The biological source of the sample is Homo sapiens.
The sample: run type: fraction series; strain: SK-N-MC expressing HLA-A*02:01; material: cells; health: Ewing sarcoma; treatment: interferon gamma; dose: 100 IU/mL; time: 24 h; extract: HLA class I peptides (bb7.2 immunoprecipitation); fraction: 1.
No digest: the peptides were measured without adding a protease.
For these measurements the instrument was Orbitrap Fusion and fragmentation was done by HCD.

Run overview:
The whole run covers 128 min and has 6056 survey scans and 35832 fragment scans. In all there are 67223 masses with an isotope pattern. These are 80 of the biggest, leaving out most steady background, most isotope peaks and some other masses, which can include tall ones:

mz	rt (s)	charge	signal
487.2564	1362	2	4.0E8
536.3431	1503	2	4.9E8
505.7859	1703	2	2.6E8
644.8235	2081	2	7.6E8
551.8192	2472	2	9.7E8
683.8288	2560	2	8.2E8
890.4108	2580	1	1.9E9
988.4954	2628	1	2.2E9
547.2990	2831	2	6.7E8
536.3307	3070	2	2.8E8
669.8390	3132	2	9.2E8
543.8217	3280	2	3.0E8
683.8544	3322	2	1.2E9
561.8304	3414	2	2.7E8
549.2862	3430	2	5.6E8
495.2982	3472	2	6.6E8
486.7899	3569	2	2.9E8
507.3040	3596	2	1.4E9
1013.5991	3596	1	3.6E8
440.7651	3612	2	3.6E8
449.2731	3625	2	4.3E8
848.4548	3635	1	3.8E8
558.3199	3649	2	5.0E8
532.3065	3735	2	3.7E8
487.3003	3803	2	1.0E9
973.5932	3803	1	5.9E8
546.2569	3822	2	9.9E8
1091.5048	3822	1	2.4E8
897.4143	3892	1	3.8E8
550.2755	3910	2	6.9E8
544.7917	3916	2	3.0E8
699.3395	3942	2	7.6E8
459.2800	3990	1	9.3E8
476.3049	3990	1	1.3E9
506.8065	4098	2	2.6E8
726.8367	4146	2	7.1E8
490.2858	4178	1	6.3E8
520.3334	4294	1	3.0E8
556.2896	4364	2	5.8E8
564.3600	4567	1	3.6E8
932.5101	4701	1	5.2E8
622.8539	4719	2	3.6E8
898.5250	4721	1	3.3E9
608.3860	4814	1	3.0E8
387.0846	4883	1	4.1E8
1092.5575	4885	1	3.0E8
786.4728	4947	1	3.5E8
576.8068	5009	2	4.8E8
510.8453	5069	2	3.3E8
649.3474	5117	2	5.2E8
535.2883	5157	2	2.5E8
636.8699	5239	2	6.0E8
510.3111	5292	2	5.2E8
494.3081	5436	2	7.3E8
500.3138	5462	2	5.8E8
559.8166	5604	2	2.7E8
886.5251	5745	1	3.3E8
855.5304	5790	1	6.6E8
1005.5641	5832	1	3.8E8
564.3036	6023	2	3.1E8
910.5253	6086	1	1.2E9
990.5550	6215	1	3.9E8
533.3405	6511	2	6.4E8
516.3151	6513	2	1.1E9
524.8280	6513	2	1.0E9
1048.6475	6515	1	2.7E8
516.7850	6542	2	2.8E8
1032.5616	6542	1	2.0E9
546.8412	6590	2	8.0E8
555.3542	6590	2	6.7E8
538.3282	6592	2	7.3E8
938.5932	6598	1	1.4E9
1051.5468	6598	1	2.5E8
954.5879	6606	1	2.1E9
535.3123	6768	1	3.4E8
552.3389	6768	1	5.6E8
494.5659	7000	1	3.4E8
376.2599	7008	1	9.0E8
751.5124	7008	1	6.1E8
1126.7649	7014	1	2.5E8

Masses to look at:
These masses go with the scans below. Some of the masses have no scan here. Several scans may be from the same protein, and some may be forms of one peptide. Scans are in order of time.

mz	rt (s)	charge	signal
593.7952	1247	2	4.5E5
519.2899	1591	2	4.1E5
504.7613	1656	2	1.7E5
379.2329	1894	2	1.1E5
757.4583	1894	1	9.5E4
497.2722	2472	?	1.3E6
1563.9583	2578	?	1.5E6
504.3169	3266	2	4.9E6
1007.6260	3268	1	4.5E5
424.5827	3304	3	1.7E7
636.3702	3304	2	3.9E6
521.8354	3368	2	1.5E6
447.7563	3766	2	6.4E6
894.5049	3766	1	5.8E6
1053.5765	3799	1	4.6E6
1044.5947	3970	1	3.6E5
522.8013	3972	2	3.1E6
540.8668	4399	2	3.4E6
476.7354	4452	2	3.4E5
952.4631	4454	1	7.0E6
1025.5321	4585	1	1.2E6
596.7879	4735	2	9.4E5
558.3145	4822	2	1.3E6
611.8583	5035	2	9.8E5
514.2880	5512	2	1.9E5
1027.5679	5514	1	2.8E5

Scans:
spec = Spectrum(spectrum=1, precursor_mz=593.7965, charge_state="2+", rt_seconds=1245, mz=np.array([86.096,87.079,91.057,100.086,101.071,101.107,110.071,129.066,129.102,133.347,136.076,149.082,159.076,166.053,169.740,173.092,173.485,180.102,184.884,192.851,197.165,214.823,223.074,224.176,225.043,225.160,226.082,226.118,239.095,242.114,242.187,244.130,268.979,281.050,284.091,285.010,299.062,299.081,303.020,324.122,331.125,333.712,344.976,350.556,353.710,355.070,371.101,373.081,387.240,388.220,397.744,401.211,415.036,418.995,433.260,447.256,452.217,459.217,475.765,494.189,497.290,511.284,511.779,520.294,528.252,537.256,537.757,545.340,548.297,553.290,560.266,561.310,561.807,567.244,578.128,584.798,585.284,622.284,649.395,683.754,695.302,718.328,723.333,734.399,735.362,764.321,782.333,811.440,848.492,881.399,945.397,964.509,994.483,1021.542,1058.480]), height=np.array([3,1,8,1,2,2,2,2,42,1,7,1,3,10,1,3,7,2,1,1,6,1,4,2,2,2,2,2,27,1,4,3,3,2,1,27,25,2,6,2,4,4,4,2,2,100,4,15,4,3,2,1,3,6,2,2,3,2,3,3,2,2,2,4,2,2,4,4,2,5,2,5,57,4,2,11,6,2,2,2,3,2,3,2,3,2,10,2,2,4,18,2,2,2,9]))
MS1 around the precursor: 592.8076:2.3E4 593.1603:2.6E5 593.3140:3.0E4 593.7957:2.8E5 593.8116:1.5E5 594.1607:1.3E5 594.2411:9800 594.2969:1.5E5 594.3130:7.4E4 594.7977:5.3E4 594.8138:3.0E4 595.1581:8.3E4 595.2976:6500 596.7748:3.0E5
Annotation: 166.053 y1, 223.074 y2, 324.122 y3, 452.217 y4, 567.244 y5, 695.302 y6, 782.333 y7, 945.397 y8, 1058.480 y9, 242.187 b2, 735.362 b6, 964.509 b8, 159.076 y2-CH4SO, 764.321 y7-H2O, 881.399 y8-CH4SO, 994.483 y9-CH4SO, 224.176 b2-H2O, 225.160 b2-NH3, 387.240 b3-H2O, 388.220 b3-NH3, 101.107 a1, 585.284 p-NH3++, 331.125 int. SQD, 459.217 int. SQDK, 494.189 int. YSQD, 86.096 imm L/I, 101.071 imm Q, 136.076 imm Y
Interpretation: KLYSQDKTGM(ox) (90%)
From: SUN domain-containing protein 1 (SUN1, O94901)

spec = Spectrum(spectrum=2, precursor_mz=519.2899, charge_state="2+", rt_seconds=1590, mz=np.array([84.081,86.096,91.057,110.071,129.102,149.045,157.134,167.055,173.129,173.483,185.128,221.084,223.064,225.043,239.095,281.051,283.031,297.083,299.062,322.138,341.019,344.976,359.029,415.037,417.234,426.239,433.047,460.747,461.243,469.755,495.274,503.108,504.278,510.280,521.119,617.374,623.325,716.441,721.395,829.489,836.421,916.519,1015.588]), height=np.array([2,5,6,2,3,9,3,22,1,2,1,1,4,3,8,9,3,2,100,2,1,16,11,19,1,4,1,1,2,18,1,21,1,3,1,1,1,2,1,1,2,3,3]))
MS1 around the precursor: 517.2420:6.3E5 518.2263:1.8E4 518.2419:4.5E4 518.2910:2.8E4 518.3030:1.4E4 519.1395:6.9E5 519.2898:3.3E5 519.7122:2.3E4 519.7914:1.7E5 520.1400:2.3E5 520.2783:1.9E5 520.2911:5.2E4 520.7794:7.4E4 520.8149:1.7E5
Annotation: 322.138 y3, 185.128 b2, 504.278 b5, 617.374 b6, 716.441 b7, 157.134 a2, 510.280 p-H2O++, 86.096 imm L/I
Interpretation: AIATFLVTCV (50%)
From: Phospholipid phosphatase-related protein type 2 (PLPPR2, Q96GM1), if the peptide is right

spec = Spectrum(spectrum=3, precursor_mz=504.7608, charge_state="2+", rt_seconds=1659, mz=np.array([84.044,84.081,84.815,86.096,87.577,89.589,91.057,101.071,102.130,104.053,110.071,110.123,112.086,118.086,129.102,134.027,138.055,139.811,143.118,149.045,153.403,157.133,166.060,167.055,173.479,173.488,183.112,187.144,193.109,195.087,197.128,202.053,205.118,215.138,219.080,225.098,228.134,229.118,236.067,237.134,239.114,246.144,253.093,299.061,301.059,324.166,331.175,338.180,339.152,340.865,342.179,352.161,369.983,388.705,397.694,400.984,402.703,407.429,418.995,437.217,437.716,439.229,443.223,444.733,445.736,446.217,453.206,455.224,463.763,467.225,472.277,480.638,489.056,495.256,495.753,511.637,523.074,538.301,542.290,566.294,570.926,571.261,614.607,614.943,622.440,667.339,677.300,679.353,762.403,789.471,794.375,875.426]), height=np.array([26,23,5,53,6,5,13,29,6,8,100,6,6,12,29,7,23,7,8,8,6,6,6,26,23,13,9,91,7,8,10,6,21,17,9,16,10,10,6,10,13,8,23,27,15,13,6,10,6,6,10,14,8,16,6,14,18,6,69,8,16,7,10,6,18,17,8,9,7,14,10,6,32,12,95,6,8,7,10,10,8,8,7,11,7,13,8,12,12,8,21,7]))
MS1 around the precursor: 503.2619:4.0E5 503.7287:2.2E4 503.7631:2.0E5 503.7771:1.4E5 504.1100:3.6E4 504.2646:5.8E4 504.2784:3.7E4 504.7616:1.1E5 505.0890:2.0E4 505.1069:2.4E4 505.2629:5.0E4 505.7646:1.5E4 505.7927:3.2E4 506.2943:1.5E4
Annotation: 118.086 y1, 205.118 y2, 342.179 y3, 443.223 y4, 542.290 y5, 679.353 y6, 794.375 y7, 397.694 y7++, 215.138 b2, 467.225 b4, 566.294 b5, 667.339 b6, 402.703 b7++, 446.217 b8++, 324.166 y3-H2O, 331.175 y6-H2O++, 197.128 b2-H2O, 437.217 b8-H2O++, 187.144 a2, 439.229 a4, 538.301 a5, 495.753 p-H2O++, 338.180 int. HVT, 352.161 int. DHV, 453.206 int. DHVT, 86.096 imm L/I, 110.071 imm H
Interpretation: TLDHVTHSV (99%)
From: Zinc finger and BTB domain-containing protein 41 (ZBTB41, Q5SVQ8)

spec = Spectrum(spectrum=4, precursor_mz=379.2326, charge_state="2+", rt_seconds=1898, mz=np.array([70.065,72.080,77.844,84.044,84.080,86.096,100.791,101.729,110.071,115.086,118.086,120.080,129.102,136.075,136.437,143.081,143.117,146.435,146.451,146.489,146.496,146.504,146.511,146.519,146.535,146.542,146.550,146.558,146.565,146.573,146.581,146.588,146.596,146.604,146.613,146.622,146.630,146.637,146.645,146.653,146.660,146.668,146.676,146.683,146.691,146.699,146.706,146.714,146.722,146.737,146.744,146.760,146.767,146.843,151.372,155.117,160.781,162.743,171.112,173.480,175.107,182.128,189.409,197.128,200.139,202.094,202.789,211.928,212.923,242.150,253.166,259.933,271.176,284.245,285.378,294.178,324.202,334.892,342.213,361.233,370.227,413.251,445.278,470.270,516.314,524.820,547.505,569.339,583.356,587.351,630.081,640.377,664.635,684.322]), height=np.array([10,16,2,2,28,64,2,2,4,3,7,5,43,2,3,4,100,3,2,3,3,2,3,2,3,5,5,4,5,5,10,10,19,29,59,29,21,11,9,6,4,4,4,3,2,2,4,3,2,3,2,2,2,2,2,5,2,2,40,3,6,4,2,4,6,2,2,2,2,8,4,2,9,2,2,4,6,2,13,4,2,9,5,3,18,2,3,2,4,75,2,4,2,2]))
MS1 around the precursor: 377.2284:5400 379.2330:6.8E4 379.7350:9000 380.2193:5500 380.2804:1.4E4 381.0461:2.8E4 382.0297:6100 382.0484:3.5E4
Annotation: 118.086 y1, 175.107 y2, 445.278 y5, 516.314 y6, 587.351 y7, 294.178 y7++, 171.112 b2, 242.150 b3, 583.356 b7, 640.377 b8, 143.117 a2, 370.227 p-H2O++, 115.086 int. AA-CO, 143.081 int. AA, 200.139 int. AK, 271.176 int. AAK, 342.213 int. AAKA, 72.080 imm V, 84.080 imm K-NH3, 86.096 imm L/I
Interpretation: GLAAKAAGV (98%)
From: Glutamate-rich protein 1 (ERICH1, Q86X53)

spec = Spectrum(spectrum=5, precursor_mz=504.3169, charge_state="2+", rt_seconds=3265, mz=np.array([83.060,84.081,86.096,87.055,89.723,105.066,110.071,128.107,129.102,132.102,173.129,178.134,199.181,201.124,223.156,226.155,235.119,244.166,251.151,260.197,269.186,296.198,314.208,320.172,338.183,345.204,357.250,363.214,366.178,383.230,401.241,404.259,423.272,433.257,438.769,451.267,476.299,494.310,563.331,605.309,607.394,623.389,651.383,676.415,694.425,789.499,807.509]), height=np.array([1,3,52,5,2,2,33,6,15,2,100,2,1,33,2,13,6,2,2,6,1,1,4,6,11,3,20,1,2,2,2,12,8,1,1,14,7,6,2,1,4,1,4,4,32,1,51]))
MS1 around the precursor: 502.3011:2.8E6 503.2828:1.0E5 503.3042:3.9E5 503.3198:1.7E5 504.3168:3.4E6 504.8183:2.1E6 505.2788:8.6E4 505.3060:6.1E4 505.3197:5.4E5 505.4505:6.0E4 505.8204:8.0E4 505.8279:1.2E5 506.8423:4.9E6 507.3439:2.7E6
Annotation: 132.102 y1, 260.197 y2, 357.250 y3, 494.310 y4, 607.394 y5, 694.425 y6, 807.509 y7, 404.259 y7++, 201.124 b2, 314.208 b3, 401.241 b4, 651.383 b6, 438.769 b8++, 476.299 y4-H2O, 676.415 y6-H2O, 789.499 y7-H2O, 296.198 b3-H2O, 383.230 b4-H2O, 173.129 a2, 623.389 a6, 223.156 int. IH-CO, 226.155 int. PK, 235.119 int. HP, 251.151 int. IH, 320.172 int. SIH-H2O, 338.183 int. SIH, 363.214 int. HPK, 451.267 int. ISIH, 84.081 imm K-NH3, 86.096 imm L/I, 110.071 imm H
Interpretation: SIISIHPKI (99%)
From: Serine incorporator 3 (SERINC3, Q13530)

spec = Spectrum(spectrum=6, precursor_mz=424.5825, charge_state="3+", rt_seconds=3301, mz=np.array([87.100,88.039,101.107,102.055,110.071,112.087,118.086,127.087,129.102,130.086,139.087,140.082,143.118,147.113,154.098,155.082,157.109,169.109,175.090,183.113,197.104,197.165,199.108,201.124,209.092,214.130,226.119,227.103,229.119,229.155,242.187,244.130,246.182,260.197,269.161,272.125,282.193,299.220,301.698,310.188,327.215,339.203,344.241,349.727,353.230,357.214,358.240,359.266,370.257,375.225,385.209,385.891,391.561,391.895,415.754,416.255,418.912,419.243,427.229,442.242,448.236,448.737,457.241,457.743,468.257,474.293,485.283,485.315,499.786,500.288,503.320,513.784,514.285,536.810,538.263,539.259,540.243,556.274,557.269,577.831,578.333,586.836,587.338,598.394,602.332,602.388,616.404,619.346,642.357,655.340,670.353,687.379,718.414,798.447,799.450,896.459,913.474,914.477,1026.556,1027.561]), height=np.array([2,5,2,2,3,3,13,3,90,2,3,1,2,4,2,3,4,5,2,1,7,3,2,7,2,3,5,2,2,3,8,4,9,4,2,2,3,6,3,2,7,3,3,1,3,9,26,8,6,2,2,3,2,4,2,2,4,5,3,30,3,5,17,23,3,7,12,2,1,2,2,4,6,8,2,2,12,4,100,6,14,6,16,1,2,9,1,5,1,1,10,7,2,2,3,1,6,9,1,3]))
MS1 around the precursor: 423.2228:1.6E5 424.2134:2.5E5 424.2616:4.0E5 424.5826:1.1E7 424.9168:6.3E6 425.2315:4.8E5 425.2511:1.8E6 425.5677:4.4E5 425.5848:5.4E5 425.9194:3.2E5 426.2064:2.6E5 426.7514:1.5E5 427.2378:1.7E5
Annotation: 118.086 y1, 246.182 y2, 359.266 y3, 474.293 y4, 602.388 y5, 301.698 y5++, 358.240 y6++, 415.754 y7++, 214.130 b2, 327.215 b3, 442.242 b4, 557.269 b5, 670.353 b6, 798.447 b7, 913.474 b8, 457.241 b8++, 1026.556 b9, 513.784 b9++, 577.831 b10++, 229.155 y2-NH3, 349.727 y6-NH3++, 197.104 b2-NH3, 310.188 b3-NH3, 539.259 b5-H2O, 540.243 b5-NH3, 448.236 b8-H2O++, 299.220 a3, 642.357 a6, 201.124 int. LD-CO, 229.119 int. LD, 242.187 int. IK, 244.130 int. KD, 357.214 int. DIK, 88.039 imm D, 101.107 imm K, 112.087 imm R-NH3
Interpretation: RGLDDIKDLKV (99%)
From: Helicase MOV-10 (MOV10, Q9HCE1)

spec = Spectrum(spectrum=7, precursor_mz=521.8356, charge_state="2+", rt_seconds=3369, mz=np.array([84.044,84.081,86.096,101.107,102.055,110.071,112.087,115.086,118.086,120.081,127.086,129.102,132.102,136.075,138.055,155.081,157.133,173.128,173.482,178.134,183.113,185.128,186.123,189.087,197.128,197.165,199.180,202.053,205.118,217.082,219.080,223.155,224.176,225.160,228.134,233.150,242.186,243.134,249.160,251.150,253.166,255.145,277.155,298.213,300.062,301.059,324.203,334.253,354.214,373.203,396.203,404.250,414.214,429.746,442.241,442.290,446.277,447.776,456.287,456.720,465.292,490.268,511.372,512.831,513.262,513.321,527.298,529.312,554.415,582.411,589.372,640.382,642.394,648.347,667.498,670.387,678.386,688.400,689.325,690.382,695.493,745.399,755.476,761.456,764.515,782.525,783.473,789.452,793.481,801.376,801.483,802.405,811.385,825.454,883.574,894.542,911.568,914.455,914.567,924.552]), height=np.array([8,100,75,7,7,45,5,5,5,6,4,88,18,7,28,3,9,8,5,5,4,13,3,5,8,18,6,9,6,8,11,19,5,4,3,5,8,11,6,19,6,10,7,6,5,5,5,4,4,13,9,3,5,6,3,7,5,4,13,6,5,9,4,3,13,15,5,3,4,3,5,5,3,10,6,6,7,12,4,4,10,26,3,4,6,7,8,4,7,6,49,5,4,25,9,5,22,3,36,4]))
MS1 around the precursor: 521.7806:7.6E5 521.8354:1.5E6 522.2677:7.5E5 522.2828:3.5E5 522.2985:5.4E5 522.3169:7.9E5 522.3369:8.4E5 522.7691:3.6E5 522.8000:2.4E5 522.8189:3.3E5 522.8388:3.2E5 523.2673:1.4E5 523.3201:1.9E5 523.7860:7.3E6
Annotation: 132.102 y1, 688.400 y6, 801.483 y7, 914.567 y8, 242.186 b2, 511.372 b4, 582.411 b5, 695.493 b6, 782.525 b7, 911.568 b8, 456.287 b8++, 243.134 y2-H2O, 670.387 y6-H2O, 783.473 y7-H2O, 224.176 b2-H2O, 225.160 b2-NH3, 764.515 b7-H2O, 894.542 b8-NH3, 447.776 b8-NH3++, 101.107 a1, 554.415 a5, 667.498 a6, 883.574 a8, 512.831 p-H2O++, 513.321 p-NH3++, 84.044 imm E-H2O, 84.081 imm K-NH3, 86.096 imm L/I, 102.055 imm E, 112.087 imm R-NH3
Interpretation: KIIRALSEI (99%)
From: NADH-ubiquinone oxidoreductase 75 kDa subunit, mitochondrial (NDUFS1, P28331)
Probably mixed in: KLLGYDVHV/2 at m/z 522.30, with 118.086 y1, 255.145 y2, 354.214 y3, 689.325 y6, 690.382 b6, 789.452 b7, 802.405 y7

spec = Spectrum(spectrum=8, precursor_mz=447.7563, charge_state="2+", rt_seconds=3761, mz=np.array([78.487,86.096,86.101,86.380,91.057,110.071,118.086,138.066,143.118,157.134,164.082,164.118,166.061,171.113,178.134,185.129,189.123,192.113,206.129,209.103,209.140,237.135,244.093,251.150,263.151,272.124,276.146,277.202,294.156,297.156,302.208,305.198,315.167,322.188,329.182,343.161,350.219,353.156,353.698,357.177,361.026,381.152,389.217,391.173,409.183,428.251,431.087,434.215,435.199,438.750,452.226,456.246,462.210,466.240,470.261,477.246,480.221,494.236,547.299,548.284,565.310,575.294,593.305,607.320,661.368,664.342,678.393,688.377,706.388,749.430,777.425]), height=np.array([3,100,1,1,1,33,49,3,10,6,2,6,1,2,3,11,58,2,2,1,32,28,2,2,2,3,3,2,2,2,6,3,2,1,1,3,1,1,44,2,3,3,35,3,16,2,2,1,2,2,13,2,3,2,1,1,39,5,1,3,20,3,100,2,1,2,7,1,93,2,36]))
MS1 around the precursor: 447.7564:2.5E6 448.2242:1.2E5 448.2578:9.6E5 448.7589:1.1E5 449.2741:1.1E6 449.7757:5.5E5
Annotation: 118.086 y1, 189.123 y2, 302.208 y3, 237.135 b2, 294.156 b3, 409.183 b4, 480.221 b5, 593.305 b6, 297.156 b6++, 706.388 b7, 353.698 b7++, 777.425 b8, 389.217 b8++, 171.113 y2-H2O, 276.146 b3-H2O, 391.173 b4-H2O, 462.210 b5-H2O, 575.294 b6-H2O, 688.377 b7-H2O, 209.140 a2, 452.226 a5, 565.310 a6, 678.393 a7, 749.430 a8, 438.750 p-H2O++, 157.134 int. AI-CO, 185.129 int. AI, 244.093 int. GDA, 272.124 int. VGD, 343.161 int. VGDA, 357.177 int. GDAI, 86.096 imm L/I, 110.071 imm H
Interpretation: HVGDAILAV (99%)
From: Golgi-associated PDZ and coiled-coil motif-containing protein (GOPC, Q9HD26)

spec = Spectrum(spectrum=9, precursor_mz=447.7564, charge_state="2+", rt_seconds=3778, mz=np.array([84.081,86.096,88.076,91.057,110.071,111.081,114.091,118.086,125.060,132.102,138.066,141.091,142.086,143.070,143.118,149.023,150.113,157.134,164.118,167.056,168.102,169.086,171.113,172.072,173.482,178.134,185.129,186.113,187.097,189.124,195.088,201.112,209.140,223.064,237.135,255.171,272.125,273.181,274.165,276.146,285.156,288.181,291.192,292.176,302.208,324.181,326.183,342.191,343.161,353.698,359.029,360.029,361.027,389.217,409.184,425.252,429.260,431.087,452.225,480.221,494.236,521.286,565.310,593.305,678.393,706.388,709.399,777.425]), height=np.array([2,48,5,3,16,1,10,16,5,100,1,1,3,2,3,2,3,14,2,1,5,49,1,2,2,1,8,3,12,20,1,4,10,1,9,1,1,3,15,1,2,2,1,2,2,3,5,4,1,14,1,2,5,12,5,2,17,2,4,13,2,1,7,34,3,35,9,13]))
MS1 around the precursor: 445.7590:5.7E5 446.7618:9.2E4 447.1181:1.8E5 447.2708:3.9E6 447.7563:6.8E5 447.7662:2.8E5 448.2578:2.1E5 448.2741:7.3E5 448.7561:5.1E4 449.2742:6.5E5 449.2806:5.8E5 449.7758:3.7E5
The same precursor as scan 8 and at about the same time. Recurring here: scan 8's b6, b7, b7++, b8, b8++, y1, y2 and y3.
Annotation: 118.086 y1, 189.124 y2, 302.208 y3, 237.135 b2, 409.184 b4, 480.221 b5, 593.305 b6, 706.388 b7, 353.698 b7++, 777.425 b8, 389.217 b8++, 171.113 y2-H2O, 276.146 b3-H2O, 209.140 a2, 452.225 a5, 565.310 a6, 678.393 a7, 157.134 int. AI-CO, 185.129 int. AI, 272.125 int. VGD, 343.161 int. VGDA, 86.096 imm L/I, 110.071 imm H
Interpretation: HVGDAILAV (99%)
From: Golgi-associated PDZ and coiled-coil motif-containing protein (GOPC, Q9HD26)

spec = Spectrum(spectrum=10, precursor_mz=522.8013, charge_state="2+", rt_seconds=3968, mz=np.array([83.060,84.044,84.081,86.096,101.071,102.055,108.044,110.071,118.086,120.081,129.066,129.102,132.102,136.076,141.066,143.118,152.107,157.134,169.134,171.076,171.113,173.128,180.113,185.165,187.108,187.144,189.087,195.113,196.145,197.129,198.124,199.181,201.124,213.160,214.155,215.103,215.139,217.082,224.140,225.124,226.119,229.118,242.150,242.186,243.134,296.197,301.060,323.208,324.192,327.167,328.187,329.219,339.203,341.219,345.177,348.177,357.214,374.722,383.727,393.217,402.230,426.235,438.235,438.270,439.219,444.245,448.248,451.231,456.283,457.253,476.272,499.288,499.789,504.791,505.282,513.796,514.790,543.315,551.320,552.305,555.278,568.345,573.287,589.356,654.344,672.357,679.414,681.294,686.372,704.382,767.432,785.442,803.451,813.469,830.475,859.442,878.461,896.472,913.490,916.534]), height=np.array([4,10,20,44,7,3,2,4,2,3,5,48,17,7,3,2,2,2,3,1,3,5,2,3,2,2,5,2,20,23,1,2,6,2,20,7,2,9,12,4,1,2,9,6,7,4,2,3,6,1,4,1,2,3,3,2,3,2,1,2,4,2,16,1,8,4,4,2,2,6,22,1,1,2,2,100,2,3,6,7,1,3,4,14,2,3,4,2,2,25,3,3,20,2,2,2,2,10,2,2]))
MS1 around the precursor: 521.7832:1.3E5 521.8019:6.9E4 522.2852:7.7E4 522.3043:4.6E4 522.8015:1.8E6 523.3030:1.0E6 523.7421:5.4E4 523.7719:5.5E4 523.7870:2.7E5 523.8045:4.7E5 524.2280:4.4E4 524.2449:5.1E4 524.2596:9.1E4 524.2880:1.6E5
Annotation: 132.102 y1, 348.177 y3, 476.272 y4, 589.356 y5, 704.382 y6, 803.451 y7, 402.230 y7++, 916.534 y8, 242.150 b2, 341.219 b3, 457.253 b8++, 243.134 y2-H2O, 686.372 y6-H2O, 785.442 y7-H2O, 224.140 b2-H2O, 225.124 b2-NH3, 323.208 b3-H2O, 324.192 b3-NH3, 438.235 b4-H2O, 439.219 b4-NH3, 551.320 b5-H2O, 552.305 b5-NH3, 679.414 b6-H2O, 767.432 b7-NH3, 383.727 b7-H2O++, 896.472 b8-NH3, 448.248 b8-H2O++, 101.071 a1, 214.155 a2, 513.796 p-H2O++, 185.165 int. LV-CO, 187.108 int. VD-CO, 189.087 int. SE-CO, 201.124 int. DL-CO, 213.160 int. LV, 215.103 int. VD, 217.082 int. SE, 229.118 int. DL, 242.186 int. LK, 327.167 int. KSE-H2O, 328.187 int. LVD, 329.219 int. LKS, 345.177 int. KSE, 357.214 int. DLK, 444.245 int. DLKS, 456.283 int. VDLK, 84.044 imm E-H2O, 84.081 imm K-NH3, 86.096 imm L/I, 102.055 imm E
Interpretation: QLVDLKSEL (99%)
From: Golgi-associated PDZ and coiled-coil motif-containing protein (GOPC, Q9HD26)

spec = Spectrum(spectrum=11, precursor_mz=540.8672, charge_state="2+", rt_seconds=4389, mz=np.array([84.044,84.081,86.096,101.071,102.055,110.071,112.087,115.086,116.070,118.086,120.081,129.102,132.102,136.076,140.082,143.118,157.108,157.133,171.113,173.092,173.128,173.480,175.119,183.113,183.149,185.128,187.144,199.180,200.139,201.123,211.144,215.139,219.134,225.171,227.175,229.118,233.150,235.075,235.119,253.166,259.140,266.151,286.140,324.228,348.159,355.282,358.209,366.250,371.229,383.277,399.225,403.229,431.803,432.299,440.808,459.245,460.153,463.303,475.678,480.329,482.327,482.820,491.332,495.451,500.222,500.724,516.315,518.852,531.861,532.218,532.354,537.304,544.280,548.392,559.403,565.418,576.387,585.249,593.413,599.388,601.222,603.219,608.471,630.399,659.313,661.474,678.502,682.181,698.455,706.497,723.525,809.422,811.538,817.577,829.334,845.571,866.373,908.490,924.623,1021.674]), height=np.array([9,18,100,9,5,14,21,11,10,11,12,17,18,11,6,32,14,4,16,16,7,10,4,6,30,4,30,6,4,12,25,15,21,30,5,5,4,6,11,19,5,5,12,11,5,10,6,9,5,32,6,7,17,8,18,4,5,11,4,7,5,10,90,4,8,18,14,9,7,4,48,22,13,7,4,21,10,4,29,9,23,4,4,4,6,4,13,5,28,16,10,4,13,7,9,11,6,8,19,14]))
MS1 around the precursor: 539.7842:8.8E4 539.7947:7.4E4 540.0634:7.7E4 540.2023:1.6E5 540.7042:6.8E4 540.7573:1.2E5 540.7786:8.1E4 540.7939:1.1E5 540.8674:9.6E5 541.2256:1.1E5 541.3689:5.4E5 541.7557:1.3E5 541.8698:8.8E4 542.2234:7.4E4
Annotation: 118.086 y1, 219.134 y2, 698.455 y6, 811.538 y7, 924.623 y8, 383.277 b3, 480.329 b4, 593.413 b5, 706.497 b6, 431.803 b7++, 482.327 b8++, 201.123 y2-H2O, 358.209 y3-NH3, 253.166 b2-NH3, 366.250 b3-NH3, 463.303 b4-NH3, 576.387 b5-NH3, 845.571 b7-NH3, 355.282 a3, 565.418 a5, 678.502 a6, 531.861 p-H2O++, 532.354 p-NH3++, 324.228 int. LLP, 86.096 imm L/I, 112.087 imm R-NH3
Interpretation: RLLPLLRTV (99%)
From: Ephrin-A4 (EFNA4, P52798)

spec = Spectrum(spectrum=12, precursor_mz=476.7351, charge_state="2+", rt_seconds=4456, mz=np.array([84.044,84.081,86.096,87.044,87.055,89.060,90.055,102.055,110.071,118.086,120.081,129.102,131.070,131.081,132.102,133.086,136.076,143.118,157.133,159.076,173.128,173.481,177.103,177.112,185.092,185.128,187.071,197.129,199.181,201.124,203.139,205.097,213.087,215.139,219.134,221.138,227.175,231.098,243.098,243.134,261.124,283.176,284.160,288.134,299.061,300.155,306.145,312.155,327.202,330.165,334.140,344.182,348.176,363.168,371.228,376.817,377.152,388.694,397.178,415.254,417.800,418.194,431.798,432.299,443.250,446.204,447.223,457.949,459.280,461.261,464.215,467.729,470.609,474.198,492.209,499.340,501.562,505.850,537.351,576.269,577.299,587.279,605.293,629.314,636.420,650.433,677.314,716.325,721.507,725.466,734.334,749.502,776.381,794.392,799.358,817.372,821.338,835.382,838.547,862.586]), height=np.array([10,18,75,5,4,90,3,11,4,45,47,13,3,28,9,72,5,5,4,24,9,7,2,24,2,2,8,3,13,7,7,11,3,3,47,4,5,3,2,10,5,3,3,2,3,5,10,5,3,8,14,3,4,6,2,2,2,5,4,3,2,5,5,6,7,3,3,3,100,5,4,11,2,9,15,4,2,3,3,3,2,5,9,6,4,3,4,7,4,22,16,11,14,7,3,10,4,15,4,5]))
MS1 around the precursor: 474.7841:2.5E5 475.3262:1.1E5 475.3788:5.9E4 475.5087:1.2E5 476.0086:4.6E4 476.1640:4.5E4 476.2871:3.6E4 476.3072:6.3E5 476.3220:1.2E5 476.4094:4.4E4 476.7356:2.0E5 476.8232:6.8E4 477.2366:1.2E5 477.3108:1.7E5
Annotation: 118.086 y1, 219.134 y2, 348.176 y3, 461.261 y4, 794.392 y7, 159.076 b2, 306.145 b3, 363.168 b4, 492.209 b5, 605.293 b6, 734.334 b7, 835.382 b8, 201.124 y2-H2O, 330.165 y3-H2O, 443.250 y4-H2O, 629.314 y6-H2O, 776.381 y7-H2O, 288.134 b3-H2O, 474.198 b5-H2O, 587.279 b6-H2O, 716.325 b7-H2O, 817.372 b8-H2O, 131.081 a2, 464.215 a5, 577.299 a6, 467.729 p-H2O++, 177.103 int. FG-CO, 187.071 int. GE, 205.097 int. FG, 213.087 int. ET-H2O, 215.139 int. EI-CO, 231.098 int. ET, 243.134 int. EI, 300.155 int. GEI, 334.140 int. FGE, 344.182 int. IET, 447.223 int. FGEI, 84.044 imm E-H2O, 86.096 imm L/I, 102.055 imm E, 120.081 imm F
Interpretation: SAFGEIETV (99%)
From: DNA-binding protein RFXANK (RFXANK, O14593)
Probably mixed in: LLGPRLVLA/2 at m/z 476.32, with 90.055 y1, 203.139 y2, 227.175 b2, 537.351 b5, 650.433 b6, 725.466 y7, 749.502 b7, 838.547 y8, 862.586 b8

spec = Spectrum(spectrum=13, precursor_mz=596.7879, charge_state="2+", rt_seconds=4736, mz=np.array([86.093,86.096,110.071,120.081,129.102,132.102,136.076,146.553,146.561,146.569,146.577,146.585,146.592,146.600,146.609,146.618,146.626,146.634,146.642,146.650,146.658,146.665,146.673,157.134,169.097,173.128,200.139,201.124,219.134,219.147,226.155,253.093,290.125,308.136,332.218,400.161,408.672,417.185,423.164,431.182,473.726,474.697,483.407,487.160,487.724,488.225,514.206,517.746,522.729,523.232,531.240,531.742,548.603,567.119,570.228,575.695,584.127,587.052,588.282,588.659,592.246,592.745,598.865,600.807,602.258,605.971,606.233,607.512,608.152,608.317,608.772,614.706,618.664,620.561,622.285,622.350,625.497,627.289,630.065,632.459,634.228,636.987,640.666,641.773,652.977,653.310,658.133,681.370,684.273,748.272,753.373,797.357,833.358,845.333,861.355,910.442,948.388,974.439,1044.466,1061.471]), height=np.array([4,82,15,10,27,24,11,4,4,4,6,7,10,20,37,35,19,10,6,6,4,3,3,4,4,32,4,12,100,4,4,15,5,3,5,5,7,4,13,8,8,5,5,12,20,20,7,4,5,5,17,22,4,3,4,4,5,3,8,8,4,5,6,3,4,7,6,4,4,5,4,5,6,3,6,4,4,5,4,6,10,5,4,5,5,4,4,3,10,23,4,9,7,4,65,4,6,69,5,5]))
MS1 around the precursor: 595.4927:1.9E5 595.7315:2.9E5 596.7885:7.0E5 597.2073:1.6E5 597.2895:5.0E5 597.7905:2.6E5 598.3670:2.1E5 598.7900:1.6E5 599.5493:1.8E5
Annotation: 132.102 y1, 219.134 y2, 332.218 y3, 487.160 b4, 634.228 b5, 748.272 b6, 861.355 b7, 431.182 b7++, 974.439 b8, 487.724 b8++, 1061.471 b9, 531.240 b9++, 201.124 y2-H2O, 308.136 b3-CH4SO, 423.164 b4-CH4SO, 570.228 b5-CH4SO, 684.273 b6-CH4SO, 797.357 b7-CH4SO, 910.442 b8-CH4SO, 522.729 b9-NH3++, 606.233 a5, 833.358 a7, 253.093 int. HD, 400.161 int. HDF, 514.206 int. HDFN, 86.096 imm L/I, 110.071 imm H, 120.081 imm F, 488.225 b8++ iso1, 523.232 b9-NH3++ iso1, 531.742 b9++ iso1
Interpretation: SM(ox)HDFNLISI (99%)
From: Polycomb protein SUZ12 (SUZ12, Q15022)

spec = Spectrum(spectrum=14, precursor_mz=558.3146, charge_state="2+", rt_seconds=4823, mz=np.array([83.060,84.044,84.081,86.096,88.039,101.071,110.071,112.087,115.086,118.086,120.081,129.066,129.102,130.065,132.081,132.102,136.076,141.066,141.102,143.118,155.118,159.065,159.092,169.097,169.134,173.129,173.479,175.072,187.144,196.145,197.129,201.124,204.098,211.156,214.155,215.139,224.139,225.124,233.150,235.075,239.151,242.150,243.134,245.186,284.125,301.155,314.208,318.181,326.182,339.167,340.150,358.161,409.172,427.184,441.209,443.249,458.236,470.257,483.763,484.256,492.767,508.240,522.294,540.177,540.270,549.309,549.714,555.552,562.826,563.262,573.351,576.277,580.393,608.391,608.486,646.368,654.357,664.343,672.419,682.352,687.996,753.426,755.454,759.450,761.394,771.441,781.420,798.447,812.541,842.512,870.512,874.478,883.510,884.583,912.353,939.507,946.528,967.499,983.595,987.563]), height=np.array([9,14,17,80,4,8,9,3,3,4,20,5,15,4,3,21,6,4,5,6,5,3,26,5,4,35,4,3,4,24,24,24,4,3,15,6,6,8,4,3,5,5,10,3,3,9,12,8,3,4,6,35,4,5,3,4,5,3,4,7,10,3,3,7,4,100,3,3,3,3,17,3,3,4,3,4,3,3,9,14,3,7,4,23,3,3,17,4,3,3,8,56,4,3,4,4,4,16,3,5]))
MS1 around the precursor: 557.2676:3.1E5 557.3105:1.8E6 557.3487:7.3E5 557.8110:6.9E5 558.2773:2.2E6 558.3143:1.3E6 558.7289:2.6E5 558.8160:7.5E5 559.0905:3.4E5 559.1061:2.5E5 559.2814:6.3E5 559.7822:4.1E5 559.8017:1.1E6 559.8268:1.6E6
Annotation: 132.102 y1, 318.181 y2, 573.351 y4, 672.419 y5, 759.450 y6, 874.478 y7, 987.563 y8, 242.150 b2, 798.447 b7, 492.767 b8++, 224.139 b2-H2O, 225.124 b2-NH3, 339.167 b3-H2O, 340.150 b3-NH3, 427.184 b4-NH3, 682.352 b6-NH3, 781.420 b7-NH3, 967.499 b8-NH3, 483.763 b8-H2O++, 484.256 b8-NH3++, 101.071 a1, 214.155 a2, 549.309 p-H2O++, 458.236 int. DSVR, 84.044 imm Q-NH3, 86.096 imm L/I, 88.039 imm D, 112.087 imm R-NH3, 159.092 imm W
Interpretation: QLDSVRVWL (99%)
From: SWI/SNF complex subunit SMARCC1 (SMARCC1, Q92922)

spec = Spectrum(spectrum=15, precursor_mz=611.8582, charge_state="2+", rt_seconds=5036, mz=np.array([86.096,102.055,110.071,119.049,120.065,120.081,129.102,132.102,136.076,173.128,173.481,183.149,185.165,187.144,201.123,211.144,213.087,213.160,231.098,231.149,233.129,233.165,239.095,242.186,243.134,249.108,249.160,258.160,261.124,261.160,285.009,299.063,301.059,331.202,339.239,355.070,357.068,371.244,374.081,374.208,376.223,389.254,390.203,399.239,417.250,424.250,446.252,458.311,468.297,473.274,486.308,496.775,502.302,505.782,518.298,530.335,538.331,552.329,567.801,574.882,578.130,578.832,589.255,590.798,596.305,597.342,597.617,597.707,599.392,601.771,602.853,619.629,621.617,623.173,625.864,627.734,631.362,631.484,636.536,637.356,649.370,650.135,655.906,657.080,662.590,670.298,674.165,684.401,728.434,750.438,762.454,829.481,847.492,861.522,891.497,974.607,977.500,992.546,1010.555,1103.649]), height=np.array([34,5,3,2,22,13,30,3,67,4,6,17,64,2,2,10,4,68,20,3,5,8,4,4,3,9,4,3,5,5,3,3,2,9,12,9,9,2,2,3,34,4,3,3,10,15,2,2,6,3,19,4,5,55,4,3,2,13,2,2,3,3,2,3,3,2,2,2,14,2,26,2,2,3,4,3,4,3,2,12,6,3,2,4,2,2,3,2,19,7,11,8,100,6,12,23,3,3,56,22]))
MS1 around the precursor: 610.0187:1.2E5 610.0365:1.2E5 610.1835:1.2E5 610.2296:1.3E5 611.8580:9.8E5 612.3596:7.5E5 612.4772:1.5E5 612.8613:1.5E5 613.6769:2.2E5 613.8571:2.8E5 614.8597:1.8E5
Annotation: 120.065 y1, 249.108 y2, 637.356 y5, 750.438 y6, 847.492 y7, 424.250 y7++, 1010.555 y8, 505.782 y8++, 213.160 b2, 376.223 b3, 473.274 b4, 861.522 b7, 974.607 b8, 1103.649 b9, 552.329 b9++, 102.055 y1-H2O, 231.098 y2-H2O, 829.481 y7-H2O, 992.546 y8-H2O, 496.775 y8-H2O++, 185.165 a2, 602.853 p-H2O++, 183.149 int. PI-CO, 211.144 int. PI, 233.129 int. YP-CO, 233.165 int. FI-CO, 242.186 int. IK, 243.134 int. IE, 261.124 int. YP, 261.160 int. FI, 339.239 int. PIK, 374.208 int. LYP, 389.254 int. IKF, 390.203 int. FIE, 486.308 int. PIKF, 502.302 int. YPIK, 518.298 int. KFIE, 599.392 int. PIKFI, 728.434 int. PIKFIE, 86.096 imm L/I, 120.081 imm F, 136.076 imm Y
Interpretation: VLYPIKFIET (99%)
From: Transmembrane protein 47 (TMEM47, Q9BQJ4)

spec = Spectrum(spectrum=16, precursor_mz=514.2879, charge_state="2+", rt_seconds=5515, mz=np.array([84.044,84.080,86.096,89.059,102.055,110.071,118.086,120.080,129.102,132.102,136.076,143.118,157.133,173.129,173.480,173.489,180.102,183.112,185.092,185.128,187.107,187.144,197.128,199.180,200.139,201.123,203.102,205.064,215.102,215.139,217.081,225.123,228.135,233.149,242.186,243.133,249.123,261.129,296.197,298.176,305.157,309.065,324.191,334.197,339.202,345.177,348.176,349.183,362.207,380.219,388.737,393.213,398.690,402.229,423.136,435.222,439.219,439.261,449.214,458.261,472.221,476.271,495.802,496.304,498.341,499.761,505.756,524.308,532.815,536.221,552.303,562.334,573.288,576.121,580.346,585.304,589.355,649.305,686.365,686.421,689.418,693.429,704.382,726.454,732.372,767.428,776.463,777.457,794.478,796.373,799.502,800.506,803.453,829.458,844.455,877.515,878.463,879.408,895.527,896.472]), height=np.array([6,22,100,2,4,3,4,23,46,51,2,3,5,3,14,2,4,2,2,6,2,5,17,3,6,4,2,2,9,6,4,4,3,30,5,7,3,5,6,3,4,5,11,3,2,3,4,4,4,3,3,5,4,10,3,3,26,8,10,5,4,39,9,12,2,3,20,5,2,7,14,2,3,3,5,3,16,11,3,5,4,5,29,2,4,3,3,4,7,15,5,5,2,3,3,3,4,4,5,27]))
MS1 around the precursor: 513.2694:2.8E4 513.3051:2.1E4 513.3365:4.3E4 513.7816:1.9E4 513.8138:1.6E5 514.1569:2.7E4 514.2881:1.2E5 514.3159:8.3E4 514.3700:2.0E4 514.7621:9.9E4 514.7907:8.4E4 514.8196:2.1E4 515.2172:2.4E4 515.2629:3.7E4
Relative to scan 10, this peptide measures about 17.03 Da lighter. Shared peaks include that scan's y1, y3, y4, y5, y6, y7 and y7++. Shifted by that mass: scan 10's b2 to 225.123, b3 to 324.191.
Annotation: 132.102 y1, 348.176 y3, 476.271 y4, 589.355 y5, 704.382 y6, 803.453 y7, 402.229 y7++, 225.123 b2, 324.191 b3, 439.219 b4, 552.303 b5, 767.428 b7, 896.472 b8, 243.133 y2-H2O, 458.261 y4-H2O, 686.365 y6-H2O, 878.463 b8-H2O, 84.044 a1, 197.128 a2, 296.197 a3, 524.308 a5, 187.107 int. VD-CO, 215.102 int. VD, 217.081 int. SE, 242.186 int. LK, 345.177 int. KSE, 84.080 imm K-NH3, 86.096 imm L/I, 102.055 imm E
Interpretation: (pyro)-QLVDLKSEL (99%)
From: Golgi-associated PDZ and coiled-coil motif-containing protein (GOPC, Q9HD26)

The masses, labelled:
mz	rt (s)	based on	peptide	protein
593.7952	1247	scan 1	KLYSQDKTGM(ox)	SUN1
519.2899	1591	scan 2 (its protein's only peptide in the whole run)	AIATFLVTCV (uncertain)	PLPPR2, if the peptide is right (rests on one peptide)
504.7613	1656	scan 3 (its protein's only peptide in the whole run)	TLDHVTHSV	ZBTB41 (rests on one peptide)
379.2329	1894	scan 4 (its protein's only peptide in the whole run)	GLAAKAAGV	ERICH1 (rests on one peptide)
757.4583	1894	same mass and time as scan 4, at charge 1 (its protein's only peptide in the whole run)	GLAAKAAGV	ERICH1 (rests on one peptide)
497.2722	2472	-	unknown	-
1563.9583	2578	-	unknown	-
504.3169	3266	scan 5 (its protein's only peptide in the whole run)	SIISIHPKI	SERINC3 (rests on one peptide)
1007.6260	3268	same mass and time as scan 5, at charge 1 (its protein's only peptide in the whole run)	SIISIHPKI	SERINC3 (rests on one peptide)
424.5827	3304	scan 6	RGLDDIKDLKV	MOV10
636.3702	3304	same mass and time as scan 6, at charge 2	RGLDDIKDLKV	MOV10
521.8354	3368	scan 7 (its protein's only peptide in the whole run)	KIIRALSEI	NDUFS1 (rests on one peptide)
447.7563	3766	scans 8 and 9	HVGDAILAV	GOPC
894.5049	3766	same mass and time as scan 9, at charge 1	HVGDAILAV	GOPC
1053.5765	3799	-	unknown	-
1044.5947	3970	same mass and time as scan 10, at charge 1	QLVDLKSEL	GOPC
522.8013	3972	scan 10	QLVDLKSEL	GOPC
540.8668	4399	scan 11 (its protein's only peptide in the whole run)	RLLPLLRTV	EFNA4 (rests on one peptide)
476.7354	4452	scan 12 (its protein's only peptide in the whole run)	SAFGEIETV	RFXANK (rests on one peptide)
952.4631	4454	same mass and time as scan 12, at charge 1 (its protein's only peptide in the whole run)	SAFGEIETV	RFXANK (rests on one peptide)
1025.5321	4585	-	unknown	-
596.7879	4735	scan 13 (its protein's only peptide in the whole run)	SM(ox)HDFNLISI	SUZ12 (rests on one peptide)
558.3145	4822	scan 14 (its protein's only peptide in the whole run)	QLDSVRVWL	SMARCC1 (rests on one peptide)
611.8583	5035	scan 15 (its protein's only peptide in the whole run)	VLYPIKFIET	TMEM47 (rests on one peptide)
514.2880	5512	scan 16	(pyro)-QLVDLKSEL	GOPC
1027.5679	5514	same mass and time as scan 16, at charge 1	(pyro)-QLVDLKSEL	GOPC

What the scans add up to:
- Scans 8, 9, 10 and 16: 2 peptides of Golgi-associated PDZ and coiled-coil motif-containing protein (GOPC, Q9HD26). These scans cover residues 97-105 and 331-339 of its 462 residues.